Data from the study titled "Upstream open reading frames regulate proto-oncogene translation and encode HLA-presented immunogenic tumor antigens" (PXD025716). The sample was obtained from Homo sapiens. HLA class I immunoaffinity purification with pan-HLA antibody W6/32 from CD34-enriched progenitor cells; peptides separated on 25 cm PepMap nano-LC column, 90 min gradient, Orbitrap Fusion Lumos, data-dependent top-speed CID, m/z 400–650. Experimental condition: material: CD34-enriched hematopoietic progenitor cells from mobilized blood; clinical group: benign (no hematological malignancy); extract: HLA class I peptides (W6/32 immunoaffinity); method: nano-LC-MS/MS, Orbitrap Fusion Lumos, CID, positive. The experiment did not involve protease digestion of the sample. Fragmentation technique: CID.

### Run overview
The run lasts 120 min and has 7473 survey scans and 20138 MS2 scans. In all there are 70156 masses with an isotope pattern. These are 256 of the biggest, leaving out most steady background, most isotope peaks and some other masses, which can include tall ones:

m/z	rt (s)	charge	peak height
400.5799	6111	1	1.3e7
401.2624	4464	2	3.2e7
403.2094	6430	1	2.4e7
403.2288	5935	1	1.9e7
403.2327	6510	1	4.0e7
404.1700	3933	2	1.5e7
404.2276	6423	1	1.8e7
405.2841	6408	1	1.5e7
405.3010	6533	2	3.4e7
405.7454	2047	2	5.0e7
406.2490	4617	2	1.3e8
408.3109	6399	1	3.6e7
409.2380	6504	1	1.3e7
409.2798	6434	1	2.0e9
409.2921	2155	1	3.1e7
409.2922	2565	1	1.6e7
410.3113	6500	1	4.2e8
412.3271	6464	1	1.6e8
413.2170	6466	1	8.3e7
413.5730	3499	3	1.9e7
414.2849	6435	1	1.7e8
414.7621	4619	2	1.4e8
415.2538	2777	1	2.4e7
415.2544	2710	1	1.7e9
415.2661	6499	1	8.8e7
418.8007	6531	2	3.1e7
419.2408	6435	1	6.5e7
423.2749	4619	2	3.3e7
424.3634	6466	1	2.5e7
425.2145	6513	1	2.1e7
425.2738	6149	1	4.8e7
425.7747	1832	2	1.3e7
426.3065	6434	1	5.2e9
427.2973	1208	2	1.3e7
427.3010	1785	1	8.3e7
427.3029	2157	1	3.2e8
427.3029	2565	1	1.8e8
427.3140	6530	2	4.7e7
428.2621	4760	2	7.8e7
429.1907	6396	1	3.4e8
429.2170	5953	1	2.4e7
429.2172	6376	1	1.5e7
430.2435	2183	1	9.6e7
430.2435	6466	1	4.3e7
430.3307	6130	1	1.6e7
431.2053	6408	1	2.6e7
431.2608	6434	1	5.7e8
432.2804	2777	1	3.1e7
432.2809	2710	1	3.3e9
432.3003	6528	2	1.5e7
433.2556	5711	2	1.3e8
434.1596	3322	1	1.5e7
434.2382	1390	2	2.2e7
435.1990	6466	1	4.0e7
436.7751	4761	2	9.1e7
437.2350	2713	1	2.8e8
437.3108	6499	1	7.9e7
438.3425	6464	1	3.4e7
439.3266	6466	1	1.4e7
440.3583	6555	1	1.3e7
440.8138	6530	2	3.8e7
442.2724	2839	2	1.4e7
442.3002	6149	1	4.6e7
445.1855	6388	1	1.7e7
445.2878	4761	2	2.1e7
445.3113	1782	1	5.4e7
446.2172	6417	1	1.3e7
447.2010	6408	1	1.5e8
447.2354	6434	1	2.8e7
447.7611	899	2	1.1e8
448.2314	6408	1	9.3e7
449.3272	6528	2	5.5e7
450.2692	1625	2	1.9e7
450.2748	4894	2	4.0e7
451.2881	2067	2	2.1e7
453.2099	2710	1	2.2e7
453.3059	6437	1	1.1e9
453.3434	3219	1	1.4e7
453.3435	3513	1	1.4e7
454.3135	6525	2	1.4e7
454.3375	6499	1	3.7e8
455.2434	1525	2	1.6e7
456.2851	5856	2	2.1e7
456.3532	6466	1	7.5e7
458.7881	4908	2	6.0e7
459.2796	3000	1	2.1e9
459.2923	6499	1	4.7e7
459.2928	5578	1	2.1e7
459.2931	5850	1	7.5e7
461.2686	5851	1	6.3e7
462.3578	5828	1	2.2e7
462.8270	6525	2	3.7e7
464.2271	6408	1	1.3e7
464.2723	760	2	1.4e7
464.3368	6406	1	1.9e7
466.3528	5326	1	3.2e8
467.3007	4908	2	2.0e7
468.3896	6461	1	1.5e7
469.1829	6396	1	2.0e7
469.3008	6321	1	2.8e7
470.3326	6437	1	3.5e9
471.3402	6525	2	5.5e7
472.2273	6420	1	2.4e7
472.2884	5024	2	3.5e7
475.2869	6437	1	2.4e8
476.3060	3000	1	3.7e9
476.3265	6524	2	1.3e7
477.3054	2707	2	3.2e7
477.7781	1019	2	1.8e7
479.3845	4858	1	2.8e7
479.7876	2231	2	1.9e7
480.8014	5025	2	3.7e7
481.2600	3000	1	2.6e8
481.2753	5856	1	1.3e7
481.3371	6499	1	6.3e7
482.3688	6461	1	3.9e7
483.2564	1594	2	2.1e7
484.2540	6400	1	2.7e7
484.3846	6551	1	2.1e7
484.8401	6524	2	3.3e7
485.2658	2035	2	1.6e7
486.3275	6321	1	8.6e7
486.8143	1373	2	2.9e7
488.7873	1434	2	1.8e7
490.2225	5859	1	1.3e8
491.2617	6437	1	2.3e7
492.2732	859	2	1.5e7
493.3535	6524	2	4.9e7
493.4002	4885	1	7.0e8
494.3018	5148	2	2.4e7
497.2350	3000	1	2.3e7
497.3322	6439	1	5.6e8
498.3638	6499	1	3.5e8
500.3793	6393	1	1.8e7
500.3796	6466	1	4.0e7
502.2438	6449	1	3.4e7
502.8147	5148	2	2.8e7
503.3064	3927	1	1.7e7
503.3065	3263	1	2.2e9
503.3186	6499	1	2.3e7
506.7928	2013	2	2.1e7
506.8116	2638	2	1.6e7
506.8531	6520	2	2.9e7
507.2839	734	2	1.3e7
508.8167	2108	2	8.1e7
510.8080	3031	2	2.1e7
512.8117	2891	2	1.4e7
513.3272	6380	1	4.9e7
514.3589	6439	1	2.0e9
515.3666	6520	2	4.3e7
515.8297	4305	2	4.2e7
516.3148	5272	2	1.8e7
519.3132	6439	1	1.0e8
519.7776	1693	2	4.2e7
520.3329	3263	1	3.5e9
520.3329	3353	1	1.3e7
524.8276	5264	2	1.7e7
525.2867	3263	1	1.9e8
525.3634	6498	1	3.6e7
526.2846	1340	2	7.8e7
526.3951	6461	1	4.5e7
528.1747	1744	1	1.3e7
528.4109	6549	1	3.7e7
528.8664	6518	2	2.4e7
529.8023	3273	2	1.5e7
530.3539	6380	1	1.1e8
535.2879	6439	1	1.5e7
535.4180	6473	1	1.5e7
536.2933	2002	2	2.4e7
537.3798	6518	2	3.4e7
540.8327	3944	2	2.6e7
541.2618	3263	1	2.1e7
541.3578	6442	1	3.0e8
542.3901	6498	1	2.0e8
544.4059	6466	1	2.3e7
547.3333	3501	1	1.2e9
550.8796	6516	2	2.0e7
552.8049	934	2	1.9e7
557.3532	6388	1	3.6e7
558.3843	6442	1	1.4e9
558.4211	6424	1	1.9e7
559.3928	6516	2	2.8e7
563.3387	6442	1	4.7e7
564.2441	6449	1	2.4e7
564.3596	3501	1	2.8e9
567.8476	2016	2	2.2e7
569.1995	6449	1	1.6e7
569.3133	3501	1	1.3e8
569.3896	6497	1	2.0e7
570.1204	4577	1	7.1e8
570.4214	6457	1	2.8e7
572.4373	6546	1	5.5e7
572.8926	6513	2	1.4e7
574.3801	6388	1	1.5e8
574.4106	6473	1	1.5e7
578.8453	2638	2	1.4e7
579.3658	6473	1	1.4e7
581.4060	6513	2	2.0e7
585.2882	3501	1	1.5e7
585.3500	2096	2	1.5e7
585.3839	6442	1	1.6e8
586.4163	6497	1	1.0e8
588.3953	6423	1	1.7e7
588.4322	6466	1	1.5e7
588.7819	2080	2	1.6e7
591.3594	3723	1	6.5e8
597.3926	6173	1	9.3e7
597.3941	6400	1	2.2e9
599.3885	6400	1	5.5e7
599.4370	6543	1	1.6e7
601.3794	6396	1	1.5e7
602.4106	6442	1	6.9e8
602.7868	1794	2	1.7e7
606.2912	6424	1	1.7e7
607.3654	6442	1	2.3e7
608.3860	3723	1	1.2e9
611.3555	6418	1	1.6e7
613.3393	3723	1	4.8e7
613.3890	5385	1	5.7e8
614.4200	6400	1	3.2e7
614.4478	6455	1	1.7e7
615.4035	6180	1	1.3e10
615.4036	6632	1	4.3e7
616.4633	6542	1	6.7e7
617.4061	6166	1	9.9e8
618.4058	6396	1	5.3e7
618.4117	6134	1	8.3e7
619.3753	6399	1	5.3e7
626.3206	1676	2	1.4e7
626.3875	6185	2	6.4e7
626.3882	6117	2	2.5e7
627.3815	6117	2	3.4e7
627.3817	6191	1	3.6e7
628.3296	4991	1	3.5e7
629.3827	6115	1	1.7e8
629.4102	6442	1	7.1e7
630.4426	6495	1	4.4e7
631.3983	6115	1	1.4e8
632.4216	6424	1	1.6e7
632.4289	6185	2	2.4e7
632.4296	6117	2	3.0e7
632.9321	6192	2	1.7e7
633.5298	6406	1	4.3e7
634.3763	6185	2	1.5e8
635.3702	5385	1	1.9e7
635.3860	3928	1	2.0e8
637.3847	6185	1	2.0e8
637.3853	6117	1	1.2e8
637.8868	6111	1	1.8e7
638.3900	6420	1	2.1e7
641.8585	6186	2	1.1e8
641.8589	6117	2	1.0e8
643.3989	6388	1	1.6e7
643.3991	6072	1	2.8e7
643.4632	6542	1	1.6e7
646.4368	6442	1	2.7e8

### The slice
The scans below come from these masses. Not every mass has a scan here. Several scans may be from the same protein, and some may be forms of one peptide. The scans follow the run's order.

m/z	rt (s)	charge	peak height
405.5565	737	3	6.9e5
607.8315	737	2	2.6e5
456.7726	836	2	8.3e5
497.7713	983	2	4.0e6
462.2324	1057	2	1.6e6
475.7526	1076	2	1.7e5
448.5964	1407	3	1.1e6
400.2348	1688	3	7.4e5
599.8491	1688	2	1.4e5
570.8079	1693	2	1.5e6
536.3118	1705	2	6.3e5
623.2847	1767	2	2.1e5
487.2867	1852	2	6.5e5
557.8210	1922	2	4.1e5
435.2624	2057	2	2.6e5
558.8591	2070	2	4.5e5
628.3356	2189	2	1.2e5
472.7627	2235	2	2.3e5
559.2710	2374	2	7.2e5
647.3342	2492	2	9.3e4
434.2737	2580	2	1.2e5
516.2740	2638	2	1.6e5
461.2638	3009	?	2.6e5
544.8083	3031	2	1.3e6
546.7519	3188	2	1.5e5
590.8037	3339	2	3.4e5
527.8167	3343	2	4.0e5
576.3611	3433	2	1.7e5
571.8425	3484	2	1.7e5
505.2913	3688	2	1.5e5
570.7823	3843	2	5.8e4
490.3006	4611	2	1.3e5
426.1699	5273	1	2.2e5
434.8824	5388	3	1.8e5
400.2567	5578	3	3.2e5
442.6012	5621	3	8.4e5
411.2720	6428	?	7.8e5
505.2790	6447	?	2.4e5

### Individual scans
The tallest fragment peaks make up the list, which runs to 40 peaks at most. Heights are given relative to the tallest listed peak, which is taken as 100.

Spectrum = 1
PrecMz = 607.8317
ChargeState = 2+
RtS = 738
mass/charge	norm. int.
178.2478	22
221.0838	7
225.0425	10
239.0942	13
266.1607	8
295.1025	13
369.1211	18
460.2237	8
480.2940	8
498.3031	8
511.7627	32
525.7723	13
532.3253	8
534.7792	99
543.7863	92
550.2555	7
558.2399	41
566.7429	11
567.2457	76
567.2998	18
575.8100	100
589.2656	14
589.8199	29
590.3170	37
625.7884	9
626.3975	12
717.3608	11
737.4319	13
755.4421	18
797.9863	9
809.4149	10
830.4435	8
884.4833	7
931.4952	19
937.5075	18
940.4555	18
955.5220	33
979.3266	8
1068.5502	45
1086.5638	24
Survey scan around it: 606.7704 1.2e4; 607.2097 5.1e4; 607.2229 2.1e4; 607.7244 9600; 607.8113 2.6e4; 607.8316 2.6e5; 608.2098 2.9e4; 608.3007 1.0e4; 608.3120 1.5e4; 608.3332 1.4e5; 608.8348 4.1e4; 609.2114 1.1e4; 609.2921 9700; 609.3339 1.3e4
Labelled peaks: 498.3031: y4, 626.3975: y5, 755.4421: y6, 884.4833: y7, 955.5220: y8, 1086.5638: y9, 543.7863: y9 2+, 460.2237: b4, 589.2656: b5, 717.3608: b6, 830.4435: b7, 931.4952: b8, 1068.5502: b9, 534.7792: b9 2+, 266.1607: y2-H2O, 480.2940: y4-H2O, 737.4319: y6-H2O, 937.5075: y8-H2O, 525.7723: b9-H2O 2+
Match: KMAEEKLTHK
Assignment confidence: 99%
Protein: Stathmin (STMN1, P16949)

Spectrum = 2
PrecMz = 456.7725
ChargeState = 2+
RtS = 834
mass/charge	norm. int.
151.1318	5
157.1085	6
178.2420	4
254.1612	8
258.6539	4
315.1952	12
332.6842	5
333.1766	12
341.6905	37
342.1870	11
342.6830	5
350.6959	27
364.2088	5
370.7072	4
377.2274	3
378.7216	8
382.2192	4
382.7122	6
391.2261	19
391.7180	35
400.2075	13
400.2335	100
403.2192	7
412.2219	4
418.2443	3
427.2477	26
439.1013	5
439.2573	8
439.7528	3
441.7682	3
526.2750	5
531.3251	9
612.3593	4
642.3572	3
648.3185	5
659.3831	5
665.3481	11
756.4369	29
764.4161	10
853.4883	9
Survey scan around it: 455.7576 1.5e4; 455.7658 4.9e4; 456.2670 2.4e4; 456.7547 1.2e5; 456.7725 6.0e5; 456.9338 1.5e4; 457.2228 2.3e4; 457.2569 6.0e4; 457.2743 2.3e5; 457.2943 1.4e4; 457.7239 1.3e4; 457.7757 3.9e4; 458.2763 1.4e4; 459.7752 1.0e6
Labelled peaks: 531.3251: y5, 659.3831: y6, 756.4369: y7, 378.7216: y7 2+, 254.1612: b2, 382.2192: b3, 526.2750: b5, 341.6905: b6 2+, 391.2261: b7 2+, 642.3572: y6-NH3, 364.2088: b3-H2O, 665.3481: b6-NH3, 332.6842: b6-H2O 2+, 333.1766: b6-NH3 2+, 764.4161: b7-NH3, 382.7122: b7-NH3 2+, 400.2335: internal-SGRV
Match: RPQSGRVL
Assignment confidence: 99%
Protein: 5-hydroxymethyl-dUMP N-hydrolase (DNPH1, O43598)

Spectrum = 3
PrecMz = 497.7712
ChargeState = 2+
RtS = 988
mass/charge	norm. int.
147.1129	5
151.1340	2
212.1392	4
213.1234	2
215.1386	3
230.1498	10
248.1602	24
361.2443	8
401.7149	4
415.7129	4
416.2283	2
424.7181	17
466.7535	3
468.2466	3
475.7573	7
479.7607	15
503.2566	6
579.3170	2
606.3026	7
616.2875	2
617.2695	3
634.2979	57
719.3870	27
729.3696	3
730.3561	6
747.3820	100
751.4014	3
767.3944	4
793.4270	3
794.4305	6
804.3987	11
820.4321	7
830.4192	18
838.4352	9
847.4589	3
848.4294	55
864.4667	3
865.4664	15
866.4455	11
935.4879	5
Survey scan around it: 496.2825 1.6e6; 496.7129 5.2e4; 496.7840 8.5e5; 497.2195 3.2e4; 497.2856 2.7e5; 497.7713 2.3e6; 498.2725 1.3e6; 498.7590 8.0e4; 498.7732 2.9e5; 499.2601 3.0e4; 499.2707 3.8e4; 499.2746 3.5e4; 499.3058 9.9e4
Labelled peaks: 147.1129: y1, 248.1602: y2, 579.3170: y5, 767.3944: y7, 838.4352: y8, 416.2283: b4, 747.3820: b7, 848.4294: b8, 424.7181: b8 2+, 230.1498: y2-H2O, 729.3696: b7-H2O, 730.3561: b7-NH3, 830.4192: b8-H2O, 415.7129: b8-H2O 2+, 719.3870: a7, 820.4321: a8, 215.1386: internal-TL
Match: RASTLAM[+15.9949]TK
Assignment confidence: 99%
Protein: Golgin subfamily A member 3 (GOLGA3, Q08378)

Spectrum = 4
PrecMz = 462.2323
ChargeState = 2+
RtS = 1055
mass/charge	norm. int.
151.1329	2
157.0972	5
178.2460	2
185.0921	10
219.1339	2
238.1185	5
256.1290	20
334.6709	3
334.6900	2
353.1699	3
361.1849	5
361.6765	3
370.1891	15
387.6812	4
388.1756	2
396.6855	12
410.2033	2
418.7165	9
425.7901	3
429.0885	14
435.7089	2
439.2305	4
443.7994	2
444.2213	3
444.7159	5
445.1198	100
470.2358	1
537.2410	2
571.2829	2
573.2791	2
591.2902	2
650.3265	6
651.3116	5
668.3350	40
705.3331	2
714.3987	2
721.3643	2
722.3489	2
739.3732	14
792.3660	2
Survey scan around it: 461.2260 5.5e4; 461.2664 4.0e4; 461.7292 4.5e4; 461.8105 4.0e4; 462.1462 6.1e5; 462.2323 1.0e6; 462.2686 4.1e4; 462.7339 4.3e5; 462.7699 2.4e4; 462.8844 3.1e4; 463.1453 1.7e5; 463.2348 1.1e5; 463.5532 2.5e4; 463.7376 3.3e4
Labelled peaks: 219.1339: y2, 470.2358: y4, 571.2829: y5, 668.3350: y6, 334.6709: y6 2+, 739.3732: y7, 370.1891: y7 2+, 418.7165: y8 2+, 185.0921: b2, 256.1290: b3, 591.2902: b6, 705.3331: b7, 353.1699: b7 2+, 792.3660: b8, 396.6855: b8 2+, 650.3265: y6-H2O, 651.3116: y6-NH3, 721.3643: y7-H2O, 722.3489: y7-NH3, 361.1849: y7-H2O 2+, 361.6765: y7-NH3 2+, 410.2033: y8-NH3 2+, 238.1185: b3-H2O, 573.2791: b6-H2O, 387.6812: b8-H2O 2+, 388.1756: b8-NH3 2+, 157.0972: a2, 537.2410: internal-PTHNS
Match: SPAPTHNSL
Assignment confidence: 99%
Protein: Fatty acid synthase (FASN, P49327)

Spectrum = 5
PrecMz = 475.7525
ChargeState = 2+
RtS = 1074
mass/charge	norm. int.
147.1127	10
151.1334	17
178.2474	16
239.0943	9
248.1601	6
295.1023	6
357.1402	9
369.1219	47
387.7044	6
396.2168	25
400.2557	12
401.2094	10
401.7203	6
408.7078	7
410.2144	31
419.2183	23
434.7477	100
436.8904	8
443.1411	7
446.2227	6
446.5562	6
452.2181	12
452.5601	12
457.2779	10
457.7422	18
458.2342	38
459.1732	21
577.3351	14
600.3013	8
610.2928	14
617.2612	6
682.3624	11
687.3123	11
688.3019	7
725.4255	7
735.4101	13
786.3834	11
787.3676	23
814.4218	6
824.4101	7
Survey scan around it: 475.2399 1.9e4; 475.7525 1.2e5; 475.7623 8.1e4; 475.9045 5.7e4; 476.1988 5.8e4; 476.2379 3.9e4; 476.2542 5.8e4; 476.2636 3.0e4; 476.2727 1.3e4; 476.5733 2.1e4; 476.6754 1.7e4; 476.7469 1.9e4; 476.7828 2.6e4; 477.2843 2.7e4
Labelled peaks: 147.1127: y1, 577.3351: y5, 735.4101: y7, 400.2557: y4-CH4SO, 357.1402: b4-NH3, 617.2612: b6-NH3, 687.3123: b7-H2O, 688.3019: b7-NH3, 786.3834: b8-H2O, 787.3676: b8-NH3
Match: QSGTIM[+15.9949]AVK
Assignment confidence: 90%
Protein: Dual specificity mitogen-activated protein kinase kinase 3 (MAP2K3, P46734)

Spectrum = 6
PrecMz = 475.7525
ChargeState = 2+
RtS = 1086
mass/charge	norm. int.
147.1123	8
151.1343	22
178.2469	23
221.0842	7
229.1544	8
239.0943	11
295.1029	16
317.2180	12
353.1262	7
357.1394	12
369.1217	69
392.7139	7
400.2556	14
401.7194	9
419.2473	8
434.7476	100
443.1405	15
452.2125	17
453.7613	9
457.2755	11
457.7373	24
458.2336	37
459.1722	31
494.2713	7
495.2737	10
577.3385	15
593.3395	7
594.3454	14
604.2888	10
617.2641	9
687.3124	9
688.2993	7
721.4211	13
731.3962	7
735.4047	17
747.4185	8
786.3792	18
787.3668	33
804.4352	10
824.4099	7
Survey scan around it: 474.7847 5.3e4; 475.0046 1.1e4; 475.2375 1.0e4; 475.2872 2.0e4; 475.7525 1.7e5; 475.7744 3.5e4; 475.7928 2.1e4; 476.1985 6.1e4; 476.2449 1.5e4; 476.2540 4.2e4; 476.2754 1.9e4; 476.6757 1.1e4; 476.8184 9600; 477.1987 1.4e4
The same precursor as scan 5 and at about the same time. Recurring here: scan 5's y1, y5 and y7.
Labelled peaks: 147.1123: y1, 317.2180: y3, 577.3385: y5, 735.4047: y7, 229.1544: y2-NH3, 400.2556: y4-CH4SO, 804.4352: y8-H2O, 357.1394: b4-NH3, 617.2641: b6-NH3, 687.3124: b7-H2O, 688.2993: b7-NH3, 786.3792: b8-H2O, 787.3668: b8-NH3
Match: QSGTIM[+15.9949]AVK
Assignment confidence: 99%
Protein: Dual specificity mitogen-activated protein kinase kinase 3 (MAP2K3, P46734)

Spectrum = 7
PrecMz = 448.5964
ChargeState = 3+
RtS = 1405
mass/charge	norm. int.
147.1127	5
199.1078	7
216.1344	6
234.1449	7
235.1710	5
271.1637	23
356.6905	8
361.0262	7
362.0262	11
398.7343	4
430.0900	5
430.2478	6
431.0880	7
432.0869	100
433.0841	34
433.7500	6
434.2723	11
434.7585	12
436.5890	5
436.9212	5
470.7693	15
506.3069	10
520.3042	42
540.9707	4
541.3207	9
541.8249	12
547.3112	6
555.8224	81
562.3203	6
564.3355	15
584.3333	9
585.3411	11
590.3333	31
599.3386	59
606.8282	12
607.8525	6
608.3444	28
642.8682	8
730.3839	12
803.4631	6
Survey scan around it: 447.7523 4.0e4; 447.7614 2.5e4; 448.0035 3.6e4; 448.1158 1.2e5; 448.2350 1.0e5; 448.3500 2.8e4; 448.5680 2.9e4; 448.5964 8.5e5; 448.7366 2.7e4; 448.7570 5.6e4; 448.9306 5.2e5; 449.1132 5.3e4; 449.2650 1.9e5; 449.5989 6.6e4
Labelled peaks: 147.1127: y1, 234.1449: y2, 562.3203: y6, 803.4631: y8, 541.3207: b4, 271.1637: b4 2+, 470.7693: b8 2+, 520.3042: b9 2+, 555.8224: b10 2+, 599.3386: b11 2+, 216.1344: y2-H2O, 585.3411: y11-H2O 2+, 547.3112: b10-NH3 2+, 590.3333: b11-H2O 2+
Match: RIRDQLSAVASK
Assignment confidence: 99%
Protein: COMM domain-containing protein 9 (COMMD9, Q9P000)

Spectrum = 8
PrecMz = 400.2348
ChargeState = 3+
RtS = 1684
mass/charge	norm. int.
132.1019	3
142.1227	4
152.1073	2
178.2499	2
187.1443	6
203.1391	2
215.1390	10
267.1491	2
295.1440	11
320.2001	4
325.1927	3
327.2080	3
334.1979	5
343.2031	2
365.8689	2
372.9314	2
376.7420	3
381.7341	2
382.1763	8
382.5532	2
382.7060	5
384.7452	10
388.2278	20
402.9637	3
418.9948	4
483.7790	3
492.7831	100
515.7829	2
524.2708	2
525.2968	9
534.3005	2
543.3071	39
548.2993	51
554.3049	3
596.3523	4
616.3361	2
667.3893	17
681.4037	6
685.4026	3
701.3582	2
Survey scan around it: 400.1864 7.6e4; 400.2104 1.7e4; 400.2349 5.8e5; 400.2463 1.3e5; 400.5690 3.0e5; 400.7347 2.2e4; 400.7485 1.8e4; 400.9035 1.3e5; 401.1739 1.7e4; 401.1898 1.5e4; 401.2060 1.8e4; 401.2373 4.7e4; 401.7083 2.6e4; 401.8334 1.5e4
Labelled peaks: 384.7452: y7 2+, 543.3071: y10 2+, 215.1390: b2, 492.7831: b9 2+, 534.3005: y10-H2O 2+, 483.7790: b9-H2O 2+, 187.1443: a2
Match: LTSEARGRIPV
Assignment confidence: 90%
Protein: Myeloid cell nuclear differentiation antigen (MNDA, P41218)

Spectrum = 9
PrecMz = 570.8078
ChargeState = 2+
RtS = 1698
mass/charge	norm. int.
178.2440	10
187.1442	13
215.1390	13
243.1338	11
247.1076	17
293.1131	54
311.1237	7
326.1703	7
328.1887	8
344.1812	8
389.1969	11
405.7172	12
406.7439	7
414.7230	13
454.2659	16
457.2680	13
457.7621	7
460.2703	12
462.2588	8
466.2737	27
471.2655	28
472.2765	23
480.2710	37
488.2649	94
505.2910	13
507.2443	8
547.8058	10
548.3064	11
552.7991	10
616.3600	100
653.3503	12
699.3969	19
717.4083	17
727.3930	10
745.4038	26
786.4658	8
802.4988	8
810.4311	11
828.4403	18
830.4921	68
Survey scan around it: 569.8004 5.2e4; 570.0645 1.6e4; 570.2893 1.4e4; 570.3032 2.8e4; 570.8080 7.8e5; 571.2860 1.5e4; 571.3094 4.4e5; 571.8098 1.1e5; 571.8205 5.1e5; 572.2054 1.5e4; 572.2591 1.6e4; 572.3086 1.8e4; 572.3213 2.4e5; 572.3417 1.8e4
Labelled peaks: 311.1237: y2, 653.3503: y5, 389.1969: b3, 488.2649: b4, 616.3600: b5, 717.4083: b6, 830.4921: b7, 480.2710: b8 2+, 293.1131: y2-H2O, 507.2443: y4-H2O, 699.3969: b6-H2O, 406.7439: b7-H2O 2+, 471.2655: b8-H2O 2+, 460.2703: a4, 802.4988: a7, 187.1442: internal-TL-CO, 215.1390: internal-TL, 243.1338: internal-LE, 326.1703: internal-TLE-H2O, 344.1812: internal-TLE, 472.2765: internal-KTLE
Match: RTMVKTLEY
Assignment confidence: 99%
Protein: VPS35 endosomal protein-sorting factor-like (VPS35L, Q7Z3J2)

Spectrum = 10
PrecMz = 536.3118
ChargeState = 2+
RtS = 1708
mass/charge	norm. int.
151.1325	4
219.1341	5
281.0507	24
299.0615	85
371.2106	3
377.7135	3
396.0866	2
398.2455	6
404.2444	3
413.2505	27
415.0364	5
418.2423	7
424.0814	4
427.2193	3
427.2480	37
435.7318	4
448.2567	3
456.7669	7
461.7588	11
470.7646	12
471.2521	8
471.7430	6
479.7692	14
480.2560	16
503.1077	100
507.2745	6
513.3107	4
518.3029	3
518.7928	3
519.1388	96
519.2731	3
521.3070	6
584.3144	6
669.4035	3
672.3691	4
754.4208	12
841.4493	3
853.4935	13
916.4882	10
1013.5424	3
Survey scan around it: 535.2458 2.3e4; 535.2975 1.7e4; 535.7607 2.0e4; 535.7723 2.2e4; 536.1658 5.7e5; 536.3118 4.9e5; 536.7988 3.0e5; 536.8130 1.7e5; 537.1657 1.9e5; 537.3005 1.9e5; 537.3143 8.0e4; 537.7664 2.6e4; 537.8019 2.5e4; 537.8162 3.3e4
Labelled peaks: 219.1341: y2, 584.3144: b5, 754.4208: b7, 377.7135: b7 2+, 853.4935: b8, 427.2480: b8 2+, 470.7646: b9 2+, 418.2423: b8-H2O 2+, 461.7588: b9-H2O 2+
Match: SPRKDGLVSL
Assignment confidence: 90%
Protein: Galactokinase (GALK1, P51570)

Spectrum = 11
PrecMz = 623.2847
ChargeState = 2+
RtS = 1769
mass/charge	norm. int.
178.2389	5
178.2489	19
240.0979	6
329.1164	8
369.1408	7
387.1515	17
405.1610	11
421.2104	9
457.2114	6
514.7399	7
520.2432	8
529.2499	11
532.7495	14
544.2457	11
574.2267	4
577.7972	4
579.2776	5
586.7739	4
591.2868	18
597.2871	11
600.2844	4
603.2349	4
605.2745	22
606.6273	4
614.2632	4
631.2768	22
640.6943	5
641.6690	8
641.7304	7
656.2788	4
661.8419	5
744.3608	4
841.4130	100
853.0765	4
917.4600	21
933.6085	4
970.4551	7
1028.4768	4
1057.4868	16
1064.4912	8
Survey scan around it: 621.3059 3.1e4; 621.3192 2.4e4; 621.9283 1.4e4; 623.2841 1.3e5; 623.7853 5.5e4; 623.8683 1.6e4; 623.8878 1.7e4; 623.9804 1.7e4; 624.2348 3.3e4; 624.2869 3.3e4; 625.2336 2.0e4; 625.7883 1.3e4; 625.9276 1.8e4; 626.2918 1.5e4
Labelled peaks: 329.1164: y2, 457.2114: y3, 544.2457: y4, 631.2768: y5, 744.3608: y6, 841.4130: y7, 421.2104: y7 2+, 970.4551: y8, 1057.4868: y9, 529.2499: y9 2+, 405.1610: b4, 917.4600: b9, 1064.4912: b10, 532.7495: b10 2+, 520.2432: y9-H2O 2+, 387.1515: b4-H2O, 597.2871: b6-H2O, 591.2868: prec-CH4SO 2+
Match: STSEPLSSKM[+15.9949]Y
Assignment confidence: 99%
Protein: Leukosialin (SPN, P16150)

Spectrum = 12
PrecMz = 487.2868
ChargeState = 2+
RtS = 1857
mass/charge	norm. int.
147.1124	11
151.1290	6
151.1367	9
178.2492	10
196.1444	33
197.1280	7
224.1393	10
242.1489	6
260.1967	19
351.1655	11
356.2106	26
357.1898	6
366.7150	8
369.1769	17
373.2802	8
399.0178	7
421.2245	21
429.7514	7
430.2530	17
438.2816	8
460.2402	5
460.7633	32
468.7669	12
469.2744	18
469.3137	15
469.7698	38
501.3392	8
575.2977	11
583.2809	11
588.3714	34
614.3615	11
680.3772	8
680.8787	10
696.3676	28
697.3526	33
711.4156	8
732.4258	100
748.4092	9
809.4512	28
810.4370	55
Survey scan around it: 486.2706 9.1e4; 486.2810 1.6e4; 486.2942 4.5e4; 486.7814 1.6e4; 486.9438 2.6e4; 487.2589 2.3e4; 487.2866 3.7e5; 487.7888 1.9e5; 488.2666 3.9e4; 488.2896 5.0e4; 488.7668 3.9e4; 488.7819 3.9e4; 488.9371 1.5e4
Labelled peaks: 147.1124: y1, 260.1967: y2, 373.2802: y3, 501.3392: y4, 588.3714: y5, 732.4258: y7, 366.7150: y7 2+, 242.1489: b2, 224.1393: b2-H2O, 369.1769: b4-NH3, 583.2809: b6-H2O, 696.3676: b7-H2O, 697.3526: b7-NH3, 809.4512: b8-H2O, 810.4370: b8-NH3
Match: QIGSSQLLK
Assignment confidence: 99%
Protein: KAT8 regulatory NSL complex subunit 3 (KANSL3, Q9P2N6)

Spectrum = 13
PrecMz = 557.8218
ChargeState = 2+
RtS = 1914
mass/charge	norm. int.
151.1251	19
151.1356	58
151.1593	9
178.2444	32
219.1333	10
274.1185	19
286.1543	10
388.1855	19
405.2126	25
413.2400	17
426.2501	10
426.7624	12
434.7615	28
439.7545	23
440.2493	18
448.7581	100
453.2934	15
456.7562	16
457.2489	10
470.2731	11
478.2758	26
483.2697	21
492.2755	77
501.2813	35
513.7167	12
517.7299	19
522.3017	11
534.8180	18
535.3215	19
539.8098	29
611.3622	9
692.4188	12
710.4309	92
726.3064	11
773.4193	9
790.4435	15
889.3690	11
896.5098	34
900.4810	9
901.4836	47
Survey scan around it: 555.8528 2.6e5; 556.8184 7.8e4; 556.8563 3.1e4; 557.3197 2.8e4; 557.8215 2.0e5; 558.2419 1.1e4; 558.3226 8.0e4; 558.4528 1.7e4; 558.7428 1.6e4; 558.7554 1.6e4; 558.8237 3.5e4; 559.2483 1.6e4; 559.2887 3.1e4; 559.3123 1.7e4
Labelled peaks: 219.1333: y2, 405.2126: y3, 790.4435: y7, 522.3017: y9 2+, 453.2934: b4, 611.3622: b6, 710.4309: b7, 896.5098: b8, 448.7581: b8 2+, 492.2755: b9 2+, 773.4193: y7-NH3, 692.4188: b7-H2O, 439.7545: b8-H2O 2+, 440.2493: b8-NH3 2+, 483.2697: b9-H2O 2+, 274.1185: internal-WS, 286.1543: internal-VW
Match: APRKGTVWSL
Assignment confidence: 99%
Protein: General transcription factor 3C polypeptide 2 (GTF3C2, Q8WUA4)

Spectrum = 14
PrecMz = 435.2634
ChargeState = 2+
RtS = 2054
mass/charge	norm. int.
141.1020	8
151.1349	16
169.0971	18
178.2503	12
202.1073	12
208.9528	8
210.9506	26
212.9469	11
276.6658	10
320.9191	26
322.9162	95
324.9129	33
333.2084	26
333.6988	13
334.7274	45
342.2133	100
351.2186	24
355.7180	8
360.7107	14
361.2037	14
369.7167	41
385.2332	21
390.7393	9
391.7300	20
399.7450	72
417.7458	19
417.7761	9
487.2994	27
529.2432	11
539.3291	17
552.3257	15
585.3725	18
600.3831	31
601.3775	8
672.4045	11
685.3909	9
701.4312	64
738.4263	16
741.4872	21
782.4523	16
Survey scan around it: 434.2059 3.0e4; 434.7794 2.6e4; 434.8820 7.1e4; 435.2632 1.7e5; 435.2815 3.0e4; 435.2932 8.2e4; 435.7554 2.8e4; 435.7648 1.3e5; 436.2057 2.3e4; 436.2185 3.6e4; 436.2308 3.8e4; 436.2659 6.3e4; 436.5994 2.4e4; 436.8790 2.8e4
Labelled peaks: 487.2994: y4, 600.3831: y5, 701.4312: y6, 351.2186: y6 2+, 399.7450: y7 2+, 169.0971: b2, 539.3291: b5, 738.4263: b7, 369.7167: b7 2+, 342.2133: y6-H2O 2+, 390.7393: y7-H2O 2+, 360.7107: b7-H2O 2+, 361.2037: b7-NH3 2+, 141.1020: a2
Match: APTLRAQL
Assignment confidence: 99%
Protein: Carbohydrate deacetylase (YDJC, A8MPS7)

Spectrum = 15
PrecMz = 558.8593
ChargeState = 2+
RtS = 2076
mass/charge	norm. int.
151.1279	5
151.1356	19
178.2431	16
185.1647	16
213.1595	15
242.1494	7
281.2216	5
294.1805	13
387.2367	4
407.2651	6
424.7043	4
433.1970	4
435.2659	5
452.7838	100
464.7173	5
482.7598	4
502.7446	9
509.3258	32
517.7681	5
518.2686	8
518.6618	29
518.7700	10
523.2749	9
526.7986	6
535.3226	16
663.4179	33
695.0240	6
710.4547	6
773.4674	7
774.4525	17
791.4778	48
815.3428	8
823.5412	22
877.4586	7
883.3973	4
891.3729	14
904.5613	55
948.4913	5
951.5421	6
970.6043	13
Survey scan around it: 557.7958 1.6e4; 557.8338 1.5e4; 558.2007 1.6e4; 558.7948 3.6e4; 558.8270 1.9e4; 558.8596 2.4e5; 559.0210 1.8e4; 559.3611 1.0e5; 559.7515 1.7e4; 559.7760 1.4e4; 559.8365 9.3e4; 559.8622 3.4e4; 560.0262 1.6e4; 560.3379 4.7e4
Labelled peaks: 294.1805: y2, 407.2651: y3, 535.3226: y4, 663.4179: y5, 791.4778: y6, 904.5613: y7, 452.7838: y7 2+, 509.3258: y8 2+, 213.1595: b2, 710.4547: b6, 823.5412: b7, 970.6043: b8, 774.4525: y6-NH3, 185.1647: a2, 242.1494: internal-IQ
Match: VLIQKQIFK
Assignment confidence: 99%
Protein: Importin-7 (IPO7, O95373)

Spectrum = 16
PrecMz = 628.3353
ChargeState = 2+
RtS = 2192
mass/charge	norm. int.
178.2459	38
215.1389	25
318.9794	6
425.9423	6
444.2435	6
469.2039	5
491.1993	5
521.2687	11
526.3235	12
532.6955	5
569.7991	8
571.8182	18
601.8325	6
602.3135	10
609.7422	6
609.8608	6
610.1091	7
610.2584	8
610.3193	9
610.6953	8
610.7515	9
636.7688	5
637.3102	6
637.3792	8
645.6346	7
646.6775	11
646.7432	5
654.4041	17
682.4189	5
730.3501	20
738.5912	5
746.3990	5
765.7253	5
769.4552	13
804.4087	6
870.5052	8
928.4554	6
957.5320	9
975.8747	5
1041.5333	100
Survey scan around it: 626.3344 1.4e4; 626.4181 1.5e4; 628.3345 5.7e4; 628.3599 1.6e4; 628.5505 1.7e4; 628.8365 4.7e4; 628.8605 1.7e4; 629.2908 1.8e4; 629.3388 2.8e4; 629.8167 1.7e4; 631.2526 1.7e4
Labelled peaks: 215.1389: y2, 526.3235: y5, 682.4189: y6, 769.4552: y7, 870.5052: y8, 957.5320: y9, 730.3501: b7, 928.4554: b9, 1041.5333: b10, 521.2687: b10 2+, 569.7991: b11 2+, 469.2039: b5-H2O
Match: SPNSTSRPTLPV
Assignment confidence: 99%
Protein: SUZ RNA-binding domain-containing (SZRD1, Q7Z422)

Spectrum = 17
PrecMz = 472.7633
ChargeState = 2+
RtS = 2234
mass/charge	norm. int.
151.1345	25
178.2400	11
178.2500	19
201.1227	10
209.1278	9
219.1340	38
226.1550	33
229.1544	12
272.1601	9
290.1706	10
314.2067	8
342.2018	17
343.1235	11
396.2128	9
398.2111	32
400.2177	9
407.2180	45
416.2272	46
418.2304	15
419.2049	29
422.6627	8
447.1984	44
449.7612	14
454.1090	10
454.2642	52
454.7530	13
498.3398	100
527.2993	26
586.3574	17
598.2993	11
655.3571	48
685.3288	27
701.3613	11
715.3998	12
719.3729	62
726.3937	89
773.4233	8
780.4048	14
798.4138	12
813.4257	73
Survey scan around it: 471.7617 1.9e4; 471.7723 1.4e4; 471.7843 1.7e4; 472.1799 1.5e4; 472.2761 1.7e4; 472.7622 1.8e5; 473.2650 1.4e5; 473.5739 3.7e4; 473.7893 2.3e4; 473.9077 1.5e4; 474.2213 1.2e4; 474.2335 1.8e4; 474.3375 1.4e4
Labelled peaks: 219.1340: y2, 290.1706: y3, 418.2304: y4, 719.3729: y7, 226.1550: b2, 527.2993: b5, 655.3571: b6, 726.3937: b7, 813.4257: b8, 407.2180: b8 2+, 201.1227: y2-H2O, 272.1601: y3-H2O, 400.2177: y4-H2O, 701.3613: y7-H2O, 798.4138: y8-H2O, 209.1278: b2-NH3, 398.2111: b8-H2O 2+, 598.2993: internal-PPGFQA
Match: KPPGFQASL
Assignment confidence: 99%
Protein: Microtubule organization protein AKNA (AKNA, Q7Z591)

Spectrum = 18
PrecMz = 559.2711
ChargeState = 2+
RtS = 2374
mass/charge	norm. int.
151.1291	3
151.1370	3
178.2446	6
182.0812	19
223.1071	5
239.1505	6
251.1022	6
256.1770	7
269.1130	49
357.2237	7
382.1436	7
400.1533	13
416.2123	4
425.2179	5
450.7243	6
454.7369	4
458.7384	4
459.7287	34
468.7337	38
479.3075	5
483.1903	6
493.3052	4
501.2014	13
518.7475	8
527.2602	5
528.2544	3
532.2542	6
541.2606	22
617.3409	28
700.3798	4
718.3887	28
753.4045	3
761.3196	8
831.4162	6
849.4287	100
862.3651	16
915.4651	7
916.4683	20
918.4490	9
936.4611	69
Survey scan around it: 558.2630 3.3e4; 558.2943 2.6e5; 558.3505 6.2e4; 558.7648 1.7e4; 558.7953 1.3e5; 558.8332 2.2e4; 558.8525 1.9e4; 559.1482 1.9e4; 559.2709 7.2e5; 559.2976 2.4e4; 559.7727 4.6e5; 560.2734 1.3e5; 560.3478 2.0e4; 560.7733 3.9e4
Labelled peaks: 182.0812: y1, 269.1130: y2, 400.1533: y3, 501.2014: y4, 761.3196: y6, 862.3651: y7, 256.1770: b2, 357.2237: b3, 617.3409: b5, 718.3887: b6, 849.4287: b7, 425.2179: b7 2+, 936.4611: b8, 468.7337: b8 2+, 251.1022: y2-H2O, 382.1436: y3-H2O, 483.1903: y4-H2O, 239.1505: b2-NH3, 700.3798: b6-H2O, 831.4162: b7-H2O, 416.2123: b7-H2O 2+, 918.4490: b8-H2O, 459.7287: b8-H2O 2+
Match: VRTPYTMSY
Assignment confidence: 99%
Protein: RNA-binding protein 4 (RBM4, Q9BWF3)

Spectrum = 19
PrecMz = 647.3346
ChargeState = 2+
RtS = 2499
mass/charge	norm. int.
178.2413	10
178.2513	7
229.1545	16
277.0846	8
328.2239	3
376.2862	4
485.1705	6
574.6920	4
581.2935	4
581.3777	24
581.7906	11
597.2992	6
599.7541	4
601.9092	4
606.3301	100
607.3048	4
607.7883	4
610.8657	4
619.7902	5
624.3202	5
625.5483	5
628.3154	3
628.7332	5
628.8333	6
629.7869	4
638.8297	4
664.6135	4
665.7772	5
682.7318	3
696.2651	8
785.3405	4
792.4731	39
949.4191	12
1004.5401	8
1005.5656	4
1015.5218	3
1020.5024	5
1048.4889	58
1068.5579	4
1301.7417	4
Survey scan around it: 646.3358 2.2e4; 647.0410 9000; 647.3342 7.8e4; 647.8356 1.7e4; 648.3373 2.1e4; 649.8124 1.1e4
Labelled peaks: 229.1545: y2, 328.2239: y3, 581.3777: y5, 792.4731: y7, 1068.5579: y9, 581.7906: b10 2+, 485.1705: b4-NH3, 696.2651: b6-NH3, 949.4191: b8-NH3, 1048.4889: b9-NH3, 638.8297: prec-NH3 2+, 277.0846: internal-M[+15.9949]E
Match: QPM[+15.9949]EPNPRVPL
Assignment confidence: 99%
Protein: Myeloperoxidase (MPO, P05164)

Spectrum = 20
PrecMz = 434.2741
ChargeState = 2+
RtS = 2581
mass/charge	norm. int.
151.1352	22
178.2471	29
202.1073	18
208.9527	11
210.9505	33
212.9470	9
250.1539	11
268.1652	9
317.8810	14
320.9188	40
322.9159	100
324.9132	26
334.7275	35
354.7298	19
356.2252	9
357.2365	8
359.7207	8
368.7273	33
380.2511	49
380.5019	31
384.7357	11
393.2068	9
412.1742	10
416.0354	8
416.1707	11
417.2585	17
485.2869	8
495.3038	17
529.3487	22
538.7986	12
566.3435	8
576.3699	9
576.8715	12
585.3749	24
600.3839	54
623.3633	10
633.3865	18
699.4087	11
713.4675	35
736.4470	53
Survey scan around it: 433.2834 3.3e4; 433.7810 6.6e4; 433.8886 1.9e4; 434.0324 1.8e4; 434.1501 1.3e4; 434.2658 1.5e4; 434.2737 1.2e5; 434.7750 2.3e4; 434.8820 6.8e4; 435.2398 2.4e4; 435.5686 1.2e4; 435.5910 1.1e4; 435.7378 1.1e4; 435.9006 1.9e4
Labelled peaks: 529.3487: y5, 600.3839: y6, 713.4675: y7, 357.2365: y7 2+, 268.1652: b3, 495.3038: b5, 566.3435: b6, 623.3633: b7, 736.4470: b8, 368.7273: b8 2+, 250.1539: b3-H2O, 359.7207: b8-H2O 2+
Match: GPLARAGLL
Assignment confidence: 99%
Protein: BRI3-binding protein (BRI3BP, Q8WY22)

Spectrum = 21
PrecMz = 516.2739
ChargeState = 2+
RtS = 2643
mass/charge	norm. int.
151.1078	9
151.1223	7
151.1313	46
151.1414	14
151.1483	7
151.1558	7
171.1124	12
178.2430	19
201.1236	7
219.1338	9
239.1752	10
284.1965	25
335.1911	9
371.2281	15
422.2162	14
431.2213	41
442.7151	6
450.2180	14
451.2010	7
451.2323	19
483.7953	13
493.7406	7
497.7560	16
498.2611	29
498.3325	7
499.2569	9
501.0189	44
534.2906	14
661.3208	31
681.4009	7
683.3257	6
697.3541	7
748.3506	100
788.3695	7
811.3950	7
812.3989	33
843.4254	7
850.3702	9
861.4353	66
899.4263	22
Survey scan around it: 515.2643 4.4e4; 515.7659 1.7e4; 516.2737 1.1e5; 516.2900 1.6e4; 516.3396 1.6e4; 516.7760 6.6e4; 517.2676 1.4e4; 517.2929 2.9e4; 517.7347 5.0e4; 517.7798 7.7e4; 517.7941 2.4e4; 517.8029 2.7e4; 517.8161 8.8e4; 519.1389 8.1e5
Labelled peaks: 335.1911: y3, 661.3208: y5, 748.3506: y6, 861.4353: y7, 431.2213: y7 2+, 171.1124: b2, 284.1965: b3, 371.2281: b4, 534.2906: b5, 697.3541: b6, 843.4254: y7-H2O, 422.2162: y7-H2O 2+, 201.1236: internal-LS
Match: GLLSYYTSK
Assignment confidence: 99%
Protein: Oxysterol-binding protein-related protein 9 (OSBPL9, Q96SU4)

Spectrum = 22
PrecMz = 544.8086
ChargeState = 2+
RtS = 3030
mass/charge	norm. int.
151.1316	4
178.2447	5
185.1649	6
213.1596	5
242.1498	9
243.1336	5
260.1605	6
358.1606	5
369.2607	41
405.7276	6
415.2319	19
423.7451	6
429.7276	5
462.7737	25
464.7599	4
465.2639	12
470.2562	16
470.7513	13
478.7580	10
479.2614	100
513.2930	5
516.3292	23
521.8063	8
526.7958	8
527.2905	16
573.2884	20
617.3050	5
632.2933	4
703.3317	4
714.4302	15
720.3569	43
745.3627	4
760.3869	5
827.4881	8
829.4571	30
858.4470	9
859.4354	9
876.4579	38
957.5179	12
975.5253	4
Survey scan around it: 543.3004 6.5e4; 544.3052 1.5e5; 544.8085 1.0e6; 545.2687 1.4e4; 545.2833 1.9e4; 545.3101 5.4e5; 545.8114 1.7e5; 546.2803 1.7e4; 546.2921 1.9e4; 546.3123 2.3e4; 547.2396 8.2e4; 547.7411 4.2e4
Labelled peaks: 260.1605: y2, 573.2884: y5, 720.3569: y6, 876.4579: y7, 975.5253: y8, 213.1596: b2, 369.2607: b3, 516.3292: b4, 714.4302: b6, 829.4571: b7, 415.2319: b7 2+, 957.5179: b8, 479.2614: b8 2+, 242.1498: y2-H2O, 243.1336: y2-NH3, 358.1606: y3-NH3, 703.3317: y6-NH3, 858.4470: y7-H2O, 859.4354: y7-NH3, 429.7276: y7-H2O 2+, 470.2562: b8-H2O 2+, 470.7513: b8-NH3 2+, 185.1649: a2
Match: IVRFPTDQL
Assignment confidence: 99%
Protein: Myeloperoxidase (MPO, P05164)

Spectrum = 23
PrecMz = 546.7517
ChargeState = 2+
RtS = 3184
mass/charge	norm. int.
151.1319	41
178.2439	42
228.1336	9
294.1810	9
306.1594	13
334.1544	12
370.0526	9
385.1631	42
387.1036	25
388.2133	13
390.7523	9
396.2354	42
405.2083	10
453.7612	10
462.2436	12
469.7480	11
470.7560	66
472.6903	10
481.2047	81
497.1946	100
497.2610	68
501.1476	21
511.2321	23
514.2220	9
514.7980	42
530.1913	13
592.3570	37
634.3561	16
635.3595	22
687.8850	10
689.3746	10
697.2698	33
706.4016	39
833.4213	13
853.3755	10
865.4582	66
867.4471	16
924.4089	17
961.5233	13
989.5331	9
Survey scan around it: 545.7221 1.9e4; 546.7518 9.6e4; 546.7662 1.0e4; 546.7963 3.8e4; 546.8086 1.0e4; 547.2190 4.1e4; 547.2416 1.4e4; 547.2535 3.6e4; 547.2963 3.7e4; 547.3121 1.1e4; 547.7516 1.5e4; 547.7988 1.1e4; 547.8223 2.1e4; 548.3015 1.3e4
Labelled peaks: 497.1946: y4, 697.2698: y6, 924.4089: y8, 511.2321: y9 2+, 396.2354: b4
Match: APRAEAEDSF
Assignment confidence: 40%
Protein: Platelet-derived growth factor receptor beta (PDGFRB, P09619), if the peptide is right

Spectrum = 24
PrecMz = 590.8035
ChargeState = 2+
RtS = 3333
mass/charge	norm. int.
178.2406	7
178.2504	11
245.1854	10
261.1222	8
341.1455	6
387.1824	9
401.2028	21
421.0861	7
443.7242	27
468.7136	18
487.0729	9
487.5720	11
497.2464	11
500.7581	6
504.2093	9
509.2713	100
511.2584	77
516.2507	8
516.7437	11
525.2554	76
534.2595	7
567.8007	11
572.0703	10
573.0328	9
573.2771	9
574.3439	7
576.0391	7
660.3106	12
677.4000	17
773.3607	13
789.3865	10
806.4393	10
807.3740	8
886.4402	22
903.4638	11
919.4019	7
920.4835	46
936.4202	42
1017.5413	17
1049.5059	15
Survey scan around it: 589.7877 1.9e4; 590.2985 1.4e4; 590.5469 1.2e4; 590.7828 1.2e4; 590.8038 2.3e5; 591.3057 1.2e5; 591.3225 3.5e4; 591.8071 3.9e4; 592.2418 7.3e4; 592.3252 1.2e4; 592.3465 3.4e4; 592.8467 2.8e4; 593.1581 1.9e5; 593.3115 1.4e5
Labelled peaks: 245.1854: y2, 677.4000: y5, 806.4393: y6, 920.4835: y7, 1017.5413: y8, 509.2713: y8 2+, 261.1222: b2, 504.2093: b4, 660.3106: b5, 807.3740: b6, 936.4202: b7, 468.7136: b7 2+, 1049.5059: b8, 525.2554: b8 2+, 903.4638: y7-NH3, 500.7581: y8-NH3 2+, 919.4019: b7-NH3, 516.2507: b8-H2O 2+, 516.7437: b8-NH3 2+, 341.1455: internal-PNE, 497.2464: internal-PNER, 773.3607: internal-PNERFE
Match: YPNERFELL
Assignment confidence: 99%
Protein: UBX domain-containing protein 7 (UBXN7, O94888)

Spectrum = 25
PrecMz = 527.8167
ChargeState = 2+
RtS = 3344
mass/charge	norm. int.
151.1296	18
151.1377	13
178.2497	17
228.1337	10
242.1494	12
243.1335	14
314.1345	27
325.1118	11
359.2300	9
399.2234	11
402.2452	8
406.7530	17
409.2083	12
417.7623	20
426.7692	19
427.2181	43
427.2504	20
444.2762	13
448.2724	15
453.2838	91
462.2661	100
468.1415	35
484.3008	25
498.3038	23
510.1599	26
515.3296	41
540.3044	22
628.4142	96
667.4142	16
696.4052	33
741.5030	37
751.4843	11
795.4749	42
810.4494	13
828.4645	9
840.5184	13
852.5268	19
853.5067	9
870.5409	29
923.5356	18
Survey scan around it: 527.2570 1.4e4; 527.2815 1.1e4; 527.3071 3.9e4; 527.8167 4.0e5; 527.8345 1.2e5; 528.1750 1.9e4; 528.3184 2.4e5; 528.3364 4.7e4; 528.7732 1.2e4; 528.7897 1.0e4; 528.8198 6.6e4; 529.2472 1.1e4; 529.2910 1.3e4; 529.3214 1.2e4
Labelled peaks: 359.2300: y3, 515.3296: y4, 628.4142: y5, 741.5030: y6, 870.5409: y7, 484.3008: y8 2+, 314.1345: b3, 427.2181: b4, 540.3044: b5, 696.4052: b6, 795.4749: b7, 923.5356: b8, 462.2661: b8 2+, 242.1494: y2-H2O, 243.1335: y2-NH3, 498.3038: y4-NH3, 852.5268: y7-H2O, 853.5067: y7-NH3, 426.7692: y7-H2O 2+, 409.2083: b4-H2O, 399.2234: a4, 228.1337: internal-VQ
Match: SPELIRVQL
Assignment confidence: 99%
Protein: Importin-7 (IPO7, O95373)

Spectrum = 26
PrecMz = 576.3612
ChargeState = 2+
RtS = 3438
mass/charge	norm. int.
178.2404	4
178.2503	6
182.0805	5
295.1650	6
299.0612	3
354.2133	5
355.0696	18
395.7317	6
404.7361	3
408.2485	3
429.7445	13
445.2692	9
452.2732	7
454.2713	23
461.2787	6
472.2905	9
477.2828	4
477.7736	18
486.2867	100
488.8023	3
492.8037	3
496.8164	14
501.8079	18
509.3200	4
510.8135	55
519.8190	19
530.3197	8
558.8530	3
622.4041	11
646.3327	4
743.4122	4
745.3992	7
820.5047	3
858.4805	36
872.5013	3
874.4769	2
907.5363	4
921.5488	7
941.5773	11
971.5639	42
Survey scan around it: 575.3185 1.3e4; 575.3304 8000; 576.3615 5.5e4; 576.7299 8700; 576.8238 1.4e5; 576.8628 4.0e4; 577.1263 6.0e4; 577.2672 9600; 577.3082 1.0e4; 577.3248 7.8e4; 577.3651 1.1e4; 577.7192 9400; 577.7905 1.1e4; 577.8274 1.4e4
Labelled peaks: 530.3197: y5, 941.5773: y9, 519.8190: y10 2+, 509.3200: b5, 622.4041: b6, 820.5047: b8, 921.5488: b9, 461.2787: b9 2+, 510.8135: b10 2+, 452.2732: b9-H2O 2+, 501.8079: b10-H2O 2+
Match: LPAARLPTTVL
Assignment confidence: 99%
Protein: Protein YIPF3 (YIPF3, Q9GZM5)

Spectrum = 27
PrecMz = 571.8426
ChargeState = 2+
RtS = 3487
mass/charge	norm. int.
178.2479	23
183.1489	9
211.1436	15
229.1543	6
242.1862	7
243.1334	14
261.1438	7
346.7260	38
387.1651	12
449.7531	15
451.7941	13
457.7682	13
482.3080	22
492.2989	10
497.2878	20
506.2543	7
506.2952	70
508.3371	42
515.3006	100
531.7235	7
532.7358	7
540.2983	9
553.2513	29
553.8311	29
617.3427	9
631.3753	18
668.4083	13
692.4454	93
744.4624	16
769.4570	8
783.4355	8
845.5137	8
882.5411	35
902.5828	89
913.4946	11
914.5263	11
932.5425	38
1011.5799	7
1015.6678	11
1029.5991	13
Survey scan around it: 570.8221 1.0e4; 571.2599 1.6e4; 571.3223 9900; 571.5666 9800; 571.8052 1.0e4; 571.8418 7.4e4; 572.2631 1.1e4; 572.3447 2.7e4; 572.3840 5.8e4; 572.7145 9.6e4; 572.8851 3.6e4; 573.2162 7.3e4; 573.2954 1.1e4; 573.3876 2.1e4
Labelled peaks: 261.1438: y2, 631.3753: y5, 744.4624: y6, 845.5137: y7, 932.5425: y8, 1029.5991: y9, 515.3006: y9 2+, 211.1436: b2, 668.4083: b6, 769.4570: b7, 882.5411: b8, 1011.5799: b9, 506.2952: b9 2+, 243.1334: y2-H2O, 914.5263: y8-H2O, 457.7682: y8-H2O 2+, 497.2878: b9-H2O 2+, 183.1489: a2
Match: LPSTLRTLEL
Assignment confidence: 99%
Protein: F-box/LRR-repeat protein 12 (FBXL12, Q9NXK8)

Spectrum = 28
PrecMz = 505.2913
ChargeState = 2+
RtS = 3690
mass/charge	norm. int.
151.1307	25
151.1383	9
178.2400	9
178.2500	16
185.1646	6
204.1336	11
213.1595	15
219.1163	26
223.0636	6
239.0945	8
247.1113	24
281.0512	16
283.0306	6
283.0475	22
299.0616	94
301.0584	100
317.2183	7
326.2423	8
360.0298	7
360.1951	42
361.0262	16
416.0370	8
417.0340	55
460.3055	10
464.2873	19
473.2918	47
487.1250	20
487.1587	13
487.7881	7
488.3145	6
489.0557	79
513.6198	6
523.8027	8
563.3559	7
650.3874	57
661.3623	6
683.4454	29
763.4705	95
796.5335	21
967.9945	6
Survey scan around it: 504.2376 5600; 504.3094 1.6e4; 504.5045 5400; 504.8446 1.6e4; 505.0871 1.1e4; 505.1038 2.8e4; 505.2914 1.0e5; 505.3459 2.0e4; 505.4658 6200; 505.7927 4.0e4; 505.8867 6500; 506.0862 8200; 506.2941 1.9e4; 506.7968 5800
Labelled peaks: 204.1336: y2, 317.2183: y3, 464.2873: y4, 563.3559: y5, 650.3874: y6, 763.4705: y7, 247.1113: b2, 360.1951: b3, 219.1163: a2, 473.2918: prec-CH4SO 2+
Match: M[+15.9949]VLSVFIGK
Assignment confidence: 99%
Protein: Exportin-7 (XPO7, Q9UIA9)

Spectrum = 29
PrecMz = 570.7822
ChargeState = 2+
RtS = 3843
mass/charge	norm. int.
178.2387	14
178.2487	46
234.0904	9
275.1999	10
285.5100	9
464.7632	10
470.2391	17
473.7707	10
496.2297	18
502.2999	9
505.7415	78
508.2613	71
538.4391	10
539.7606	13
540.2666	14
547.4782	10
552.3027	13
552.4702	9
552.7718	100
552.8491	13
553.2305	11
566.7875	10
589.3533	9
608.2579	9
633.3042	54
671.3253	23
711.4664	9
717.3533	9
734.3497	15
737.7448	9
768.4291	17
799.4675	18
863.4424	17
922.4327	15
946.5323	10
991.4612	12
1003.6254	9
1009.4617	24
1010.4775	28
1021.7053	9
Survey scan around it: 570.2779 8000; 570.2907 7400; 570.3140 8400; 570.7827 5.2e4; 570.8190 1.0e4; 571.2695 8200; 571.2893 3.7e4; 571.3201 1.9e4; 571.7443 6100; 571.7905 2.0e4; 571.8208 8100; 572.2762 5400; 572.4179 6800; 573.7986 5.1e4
Labelled peaks: 508.2613: y5, 671.3253: y6, 470.2391: b4, 633.3042: b5, 734.3497: b6, 922.4327: b8, 1009.4617: b9, 991.4612: b9-H2O
Match: SPVWYTSTSL
Assignment confidence: 99%
Protein: Zinc finger MYM-type protein 2 (ZMYM2, Q9UBW7)

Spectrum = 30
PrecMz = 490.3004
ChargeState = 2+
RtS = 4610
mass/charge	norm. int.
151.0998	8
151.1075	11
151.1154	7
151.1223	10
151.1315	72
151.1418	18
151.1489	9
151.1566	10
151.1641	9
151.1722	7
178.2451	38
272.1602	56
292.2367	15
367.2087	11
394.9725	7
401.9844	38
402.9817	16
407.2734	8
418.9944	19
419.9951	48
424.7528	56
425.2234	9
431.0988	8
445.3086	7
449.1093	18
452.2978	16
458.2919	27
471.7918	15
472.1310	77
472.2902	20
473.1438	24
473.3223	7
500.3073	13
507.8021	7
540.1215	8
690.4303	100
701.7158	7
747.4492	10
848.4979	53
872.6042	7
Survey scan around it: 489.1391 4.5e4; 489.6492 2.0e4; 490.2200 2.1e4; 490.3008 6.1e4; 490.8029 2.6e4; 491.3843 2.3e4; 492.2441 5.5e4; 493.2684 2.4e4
Labelled peaks: 500.3073: y5, 367.2087: b3, 690.4303: b6, 747.4492: b7, 848.4979: b8, 424.7528: b8 2+, 272.1602: y3-H2O
Match: [-17.0265]-QVRLPLGTL
Assignment confidence: 99%
Protein: mRNA cap guanine-N(7) methyltransferase (RNMT, O43148)

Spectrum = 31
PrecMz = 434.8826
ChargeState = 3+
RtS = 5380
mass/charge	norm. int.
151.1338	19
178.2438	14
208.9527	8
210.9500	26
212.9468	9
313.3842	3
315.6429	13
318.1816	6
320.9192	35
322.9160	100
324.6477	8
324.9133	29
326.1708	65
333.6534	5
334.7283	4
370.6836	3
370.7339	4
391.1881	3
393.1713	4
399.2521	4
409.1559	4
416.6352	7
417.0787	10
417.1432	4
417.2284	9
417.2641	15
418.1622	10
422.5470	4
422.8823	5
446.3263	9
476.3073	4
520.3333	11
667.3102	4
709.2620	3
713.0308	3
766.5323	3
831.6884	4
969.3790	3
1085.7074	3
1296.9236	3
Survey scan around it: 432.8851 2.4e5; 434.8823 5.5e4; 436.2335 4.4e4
Labelled peaks: no ion series assigned
Match: unknown

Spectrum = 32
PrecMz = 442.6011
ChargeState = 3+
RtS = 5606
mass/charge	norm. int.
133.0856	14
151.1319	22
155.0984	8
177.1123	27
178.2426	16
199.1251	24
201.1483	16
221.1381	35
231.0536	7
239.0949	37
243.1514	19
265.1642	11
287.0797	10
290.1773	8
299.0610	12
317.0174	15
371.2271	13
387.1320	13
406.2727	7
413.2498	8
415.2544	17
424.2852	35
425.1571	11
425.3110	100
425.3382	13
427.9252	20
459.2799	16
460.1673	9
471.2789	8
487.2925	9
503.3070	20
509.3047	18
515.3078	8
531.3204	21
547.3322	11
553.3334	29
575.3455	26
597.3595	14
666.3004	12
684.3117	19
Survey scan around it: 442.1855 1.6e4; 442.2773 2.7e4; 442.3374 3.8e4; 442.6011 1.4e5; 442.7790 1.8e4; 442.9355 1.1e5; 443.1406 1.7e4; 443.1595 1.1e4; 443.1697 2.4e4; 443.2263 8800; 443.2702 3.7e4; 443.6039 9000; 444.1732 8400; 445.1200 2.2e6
Labelled peaks: no ion series assigned
Match: unassigned

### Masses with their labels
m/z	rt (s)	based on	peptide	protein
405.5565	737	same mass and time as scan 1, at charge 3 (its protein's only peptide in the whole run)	KMAEEKLTHK	STMN1 (rests on one peptide)
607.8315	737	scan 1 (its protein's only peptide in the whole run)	KMAEEKLTHK	STMN1 (rests on one peptide)
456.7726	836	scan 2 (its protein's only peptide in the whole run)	RPQSGRVL	DNPH1 (rests on one peptide)
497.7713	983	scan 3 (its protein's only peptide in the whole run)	RASTLAM[+15.9949]TK	GOLGA3 (rests on one peptide)
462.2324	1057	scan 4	SPAPTHNSL	FASN
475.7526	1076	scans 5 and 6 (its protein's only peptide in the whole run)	QSGTIM[+15.9949]AVK	MAP2K3 (rests on one peptide)
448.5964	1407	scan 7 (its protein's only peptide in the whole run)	RIRDQLSAVASK	COMMD9 (rests on one peptide)
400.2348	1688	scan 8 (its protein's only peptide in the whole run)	LTSEARGRIPV	MNDA (rests on one peptide)
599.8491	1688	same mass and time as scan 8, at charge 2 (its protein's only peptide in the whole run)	LTSEARGRIPV	MNDA (rests on one peptide)
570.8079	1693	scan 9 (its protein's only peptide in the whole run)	RTMVKTLEY	VPS35L (rests on one peptide)
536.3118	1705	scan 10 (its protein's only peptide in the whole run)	SPRKDGLVSL	GALK1 (rests on one peptide)
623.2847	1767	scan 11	STSEPLSSKM[+15.9949]Y	SPN
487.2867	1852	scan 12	QIGSSQLLK	KANSL3
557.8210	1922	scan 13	APRKGTVWSL	GTF3C2
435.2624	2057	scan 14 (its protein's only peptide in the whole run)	APTLRAQL	YDJC (rests on one peptide)
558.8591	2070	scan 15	VLIQKQIFK	IPO7
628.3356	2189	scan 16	SPNSTSRPTLPV	SZRD1
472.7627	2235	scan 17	KPPGFQASL	AKNA
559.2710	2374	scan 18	VRTPYTMSY	RBM4
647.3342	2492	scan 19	QPM[+15.9949]EPNPRVPL	MPO
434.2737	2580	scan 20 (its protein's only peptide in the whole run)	GPLARAGLL	BRI3BP (rests on one peptide)
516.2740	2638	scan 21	GLLSYYTSK	OSBPL9
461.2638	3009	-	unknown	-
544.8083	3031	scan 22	IVRFPTDQL	MPO
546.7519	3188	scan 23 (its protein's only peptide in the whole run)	APRAEAEDSF (only a guess)	PDGFRB, if the peptide is right (rests on one peptide)
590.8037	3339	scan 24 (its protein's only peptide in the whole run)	YPNERFELL	UBXN7 (rests on one peptide)
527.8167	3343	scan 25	SPELIRVQL	IPO7
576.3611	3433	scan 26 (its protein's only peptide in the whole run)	LPAARLPTTVL	YIPF3 (rests on one peptide)
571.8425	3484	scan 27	LPSTLRTLEL	FBXL12
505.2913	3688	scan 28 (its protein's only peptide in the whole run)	M[+15.9949]VLSVFIGK	XPO7 (rests on one peptide)
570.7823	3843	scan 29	SPVWYTSTSL	ZMYM2
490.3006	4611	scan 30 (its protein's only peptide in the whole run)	[-17.0265]-QVRLPLGTL	RNMT (rests on one peptide)
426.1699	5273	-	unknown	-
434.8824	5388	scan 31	unknown	-
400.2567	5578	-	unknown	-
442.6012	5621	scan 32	unknown	-
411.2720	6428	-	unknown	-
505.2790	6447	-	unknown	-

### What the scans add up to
- Scans 15 and 25: 2 peptides of Importin-7 (IPO7, O95373). These scans cover residues 102-110 and 197-205 of its 1038 residues.
- Scans 19 and 22: 2 peptides of Myeloperoxidase (MPO, P05164). These scans cover residues 234-242 and 517-527 of its 745 residues.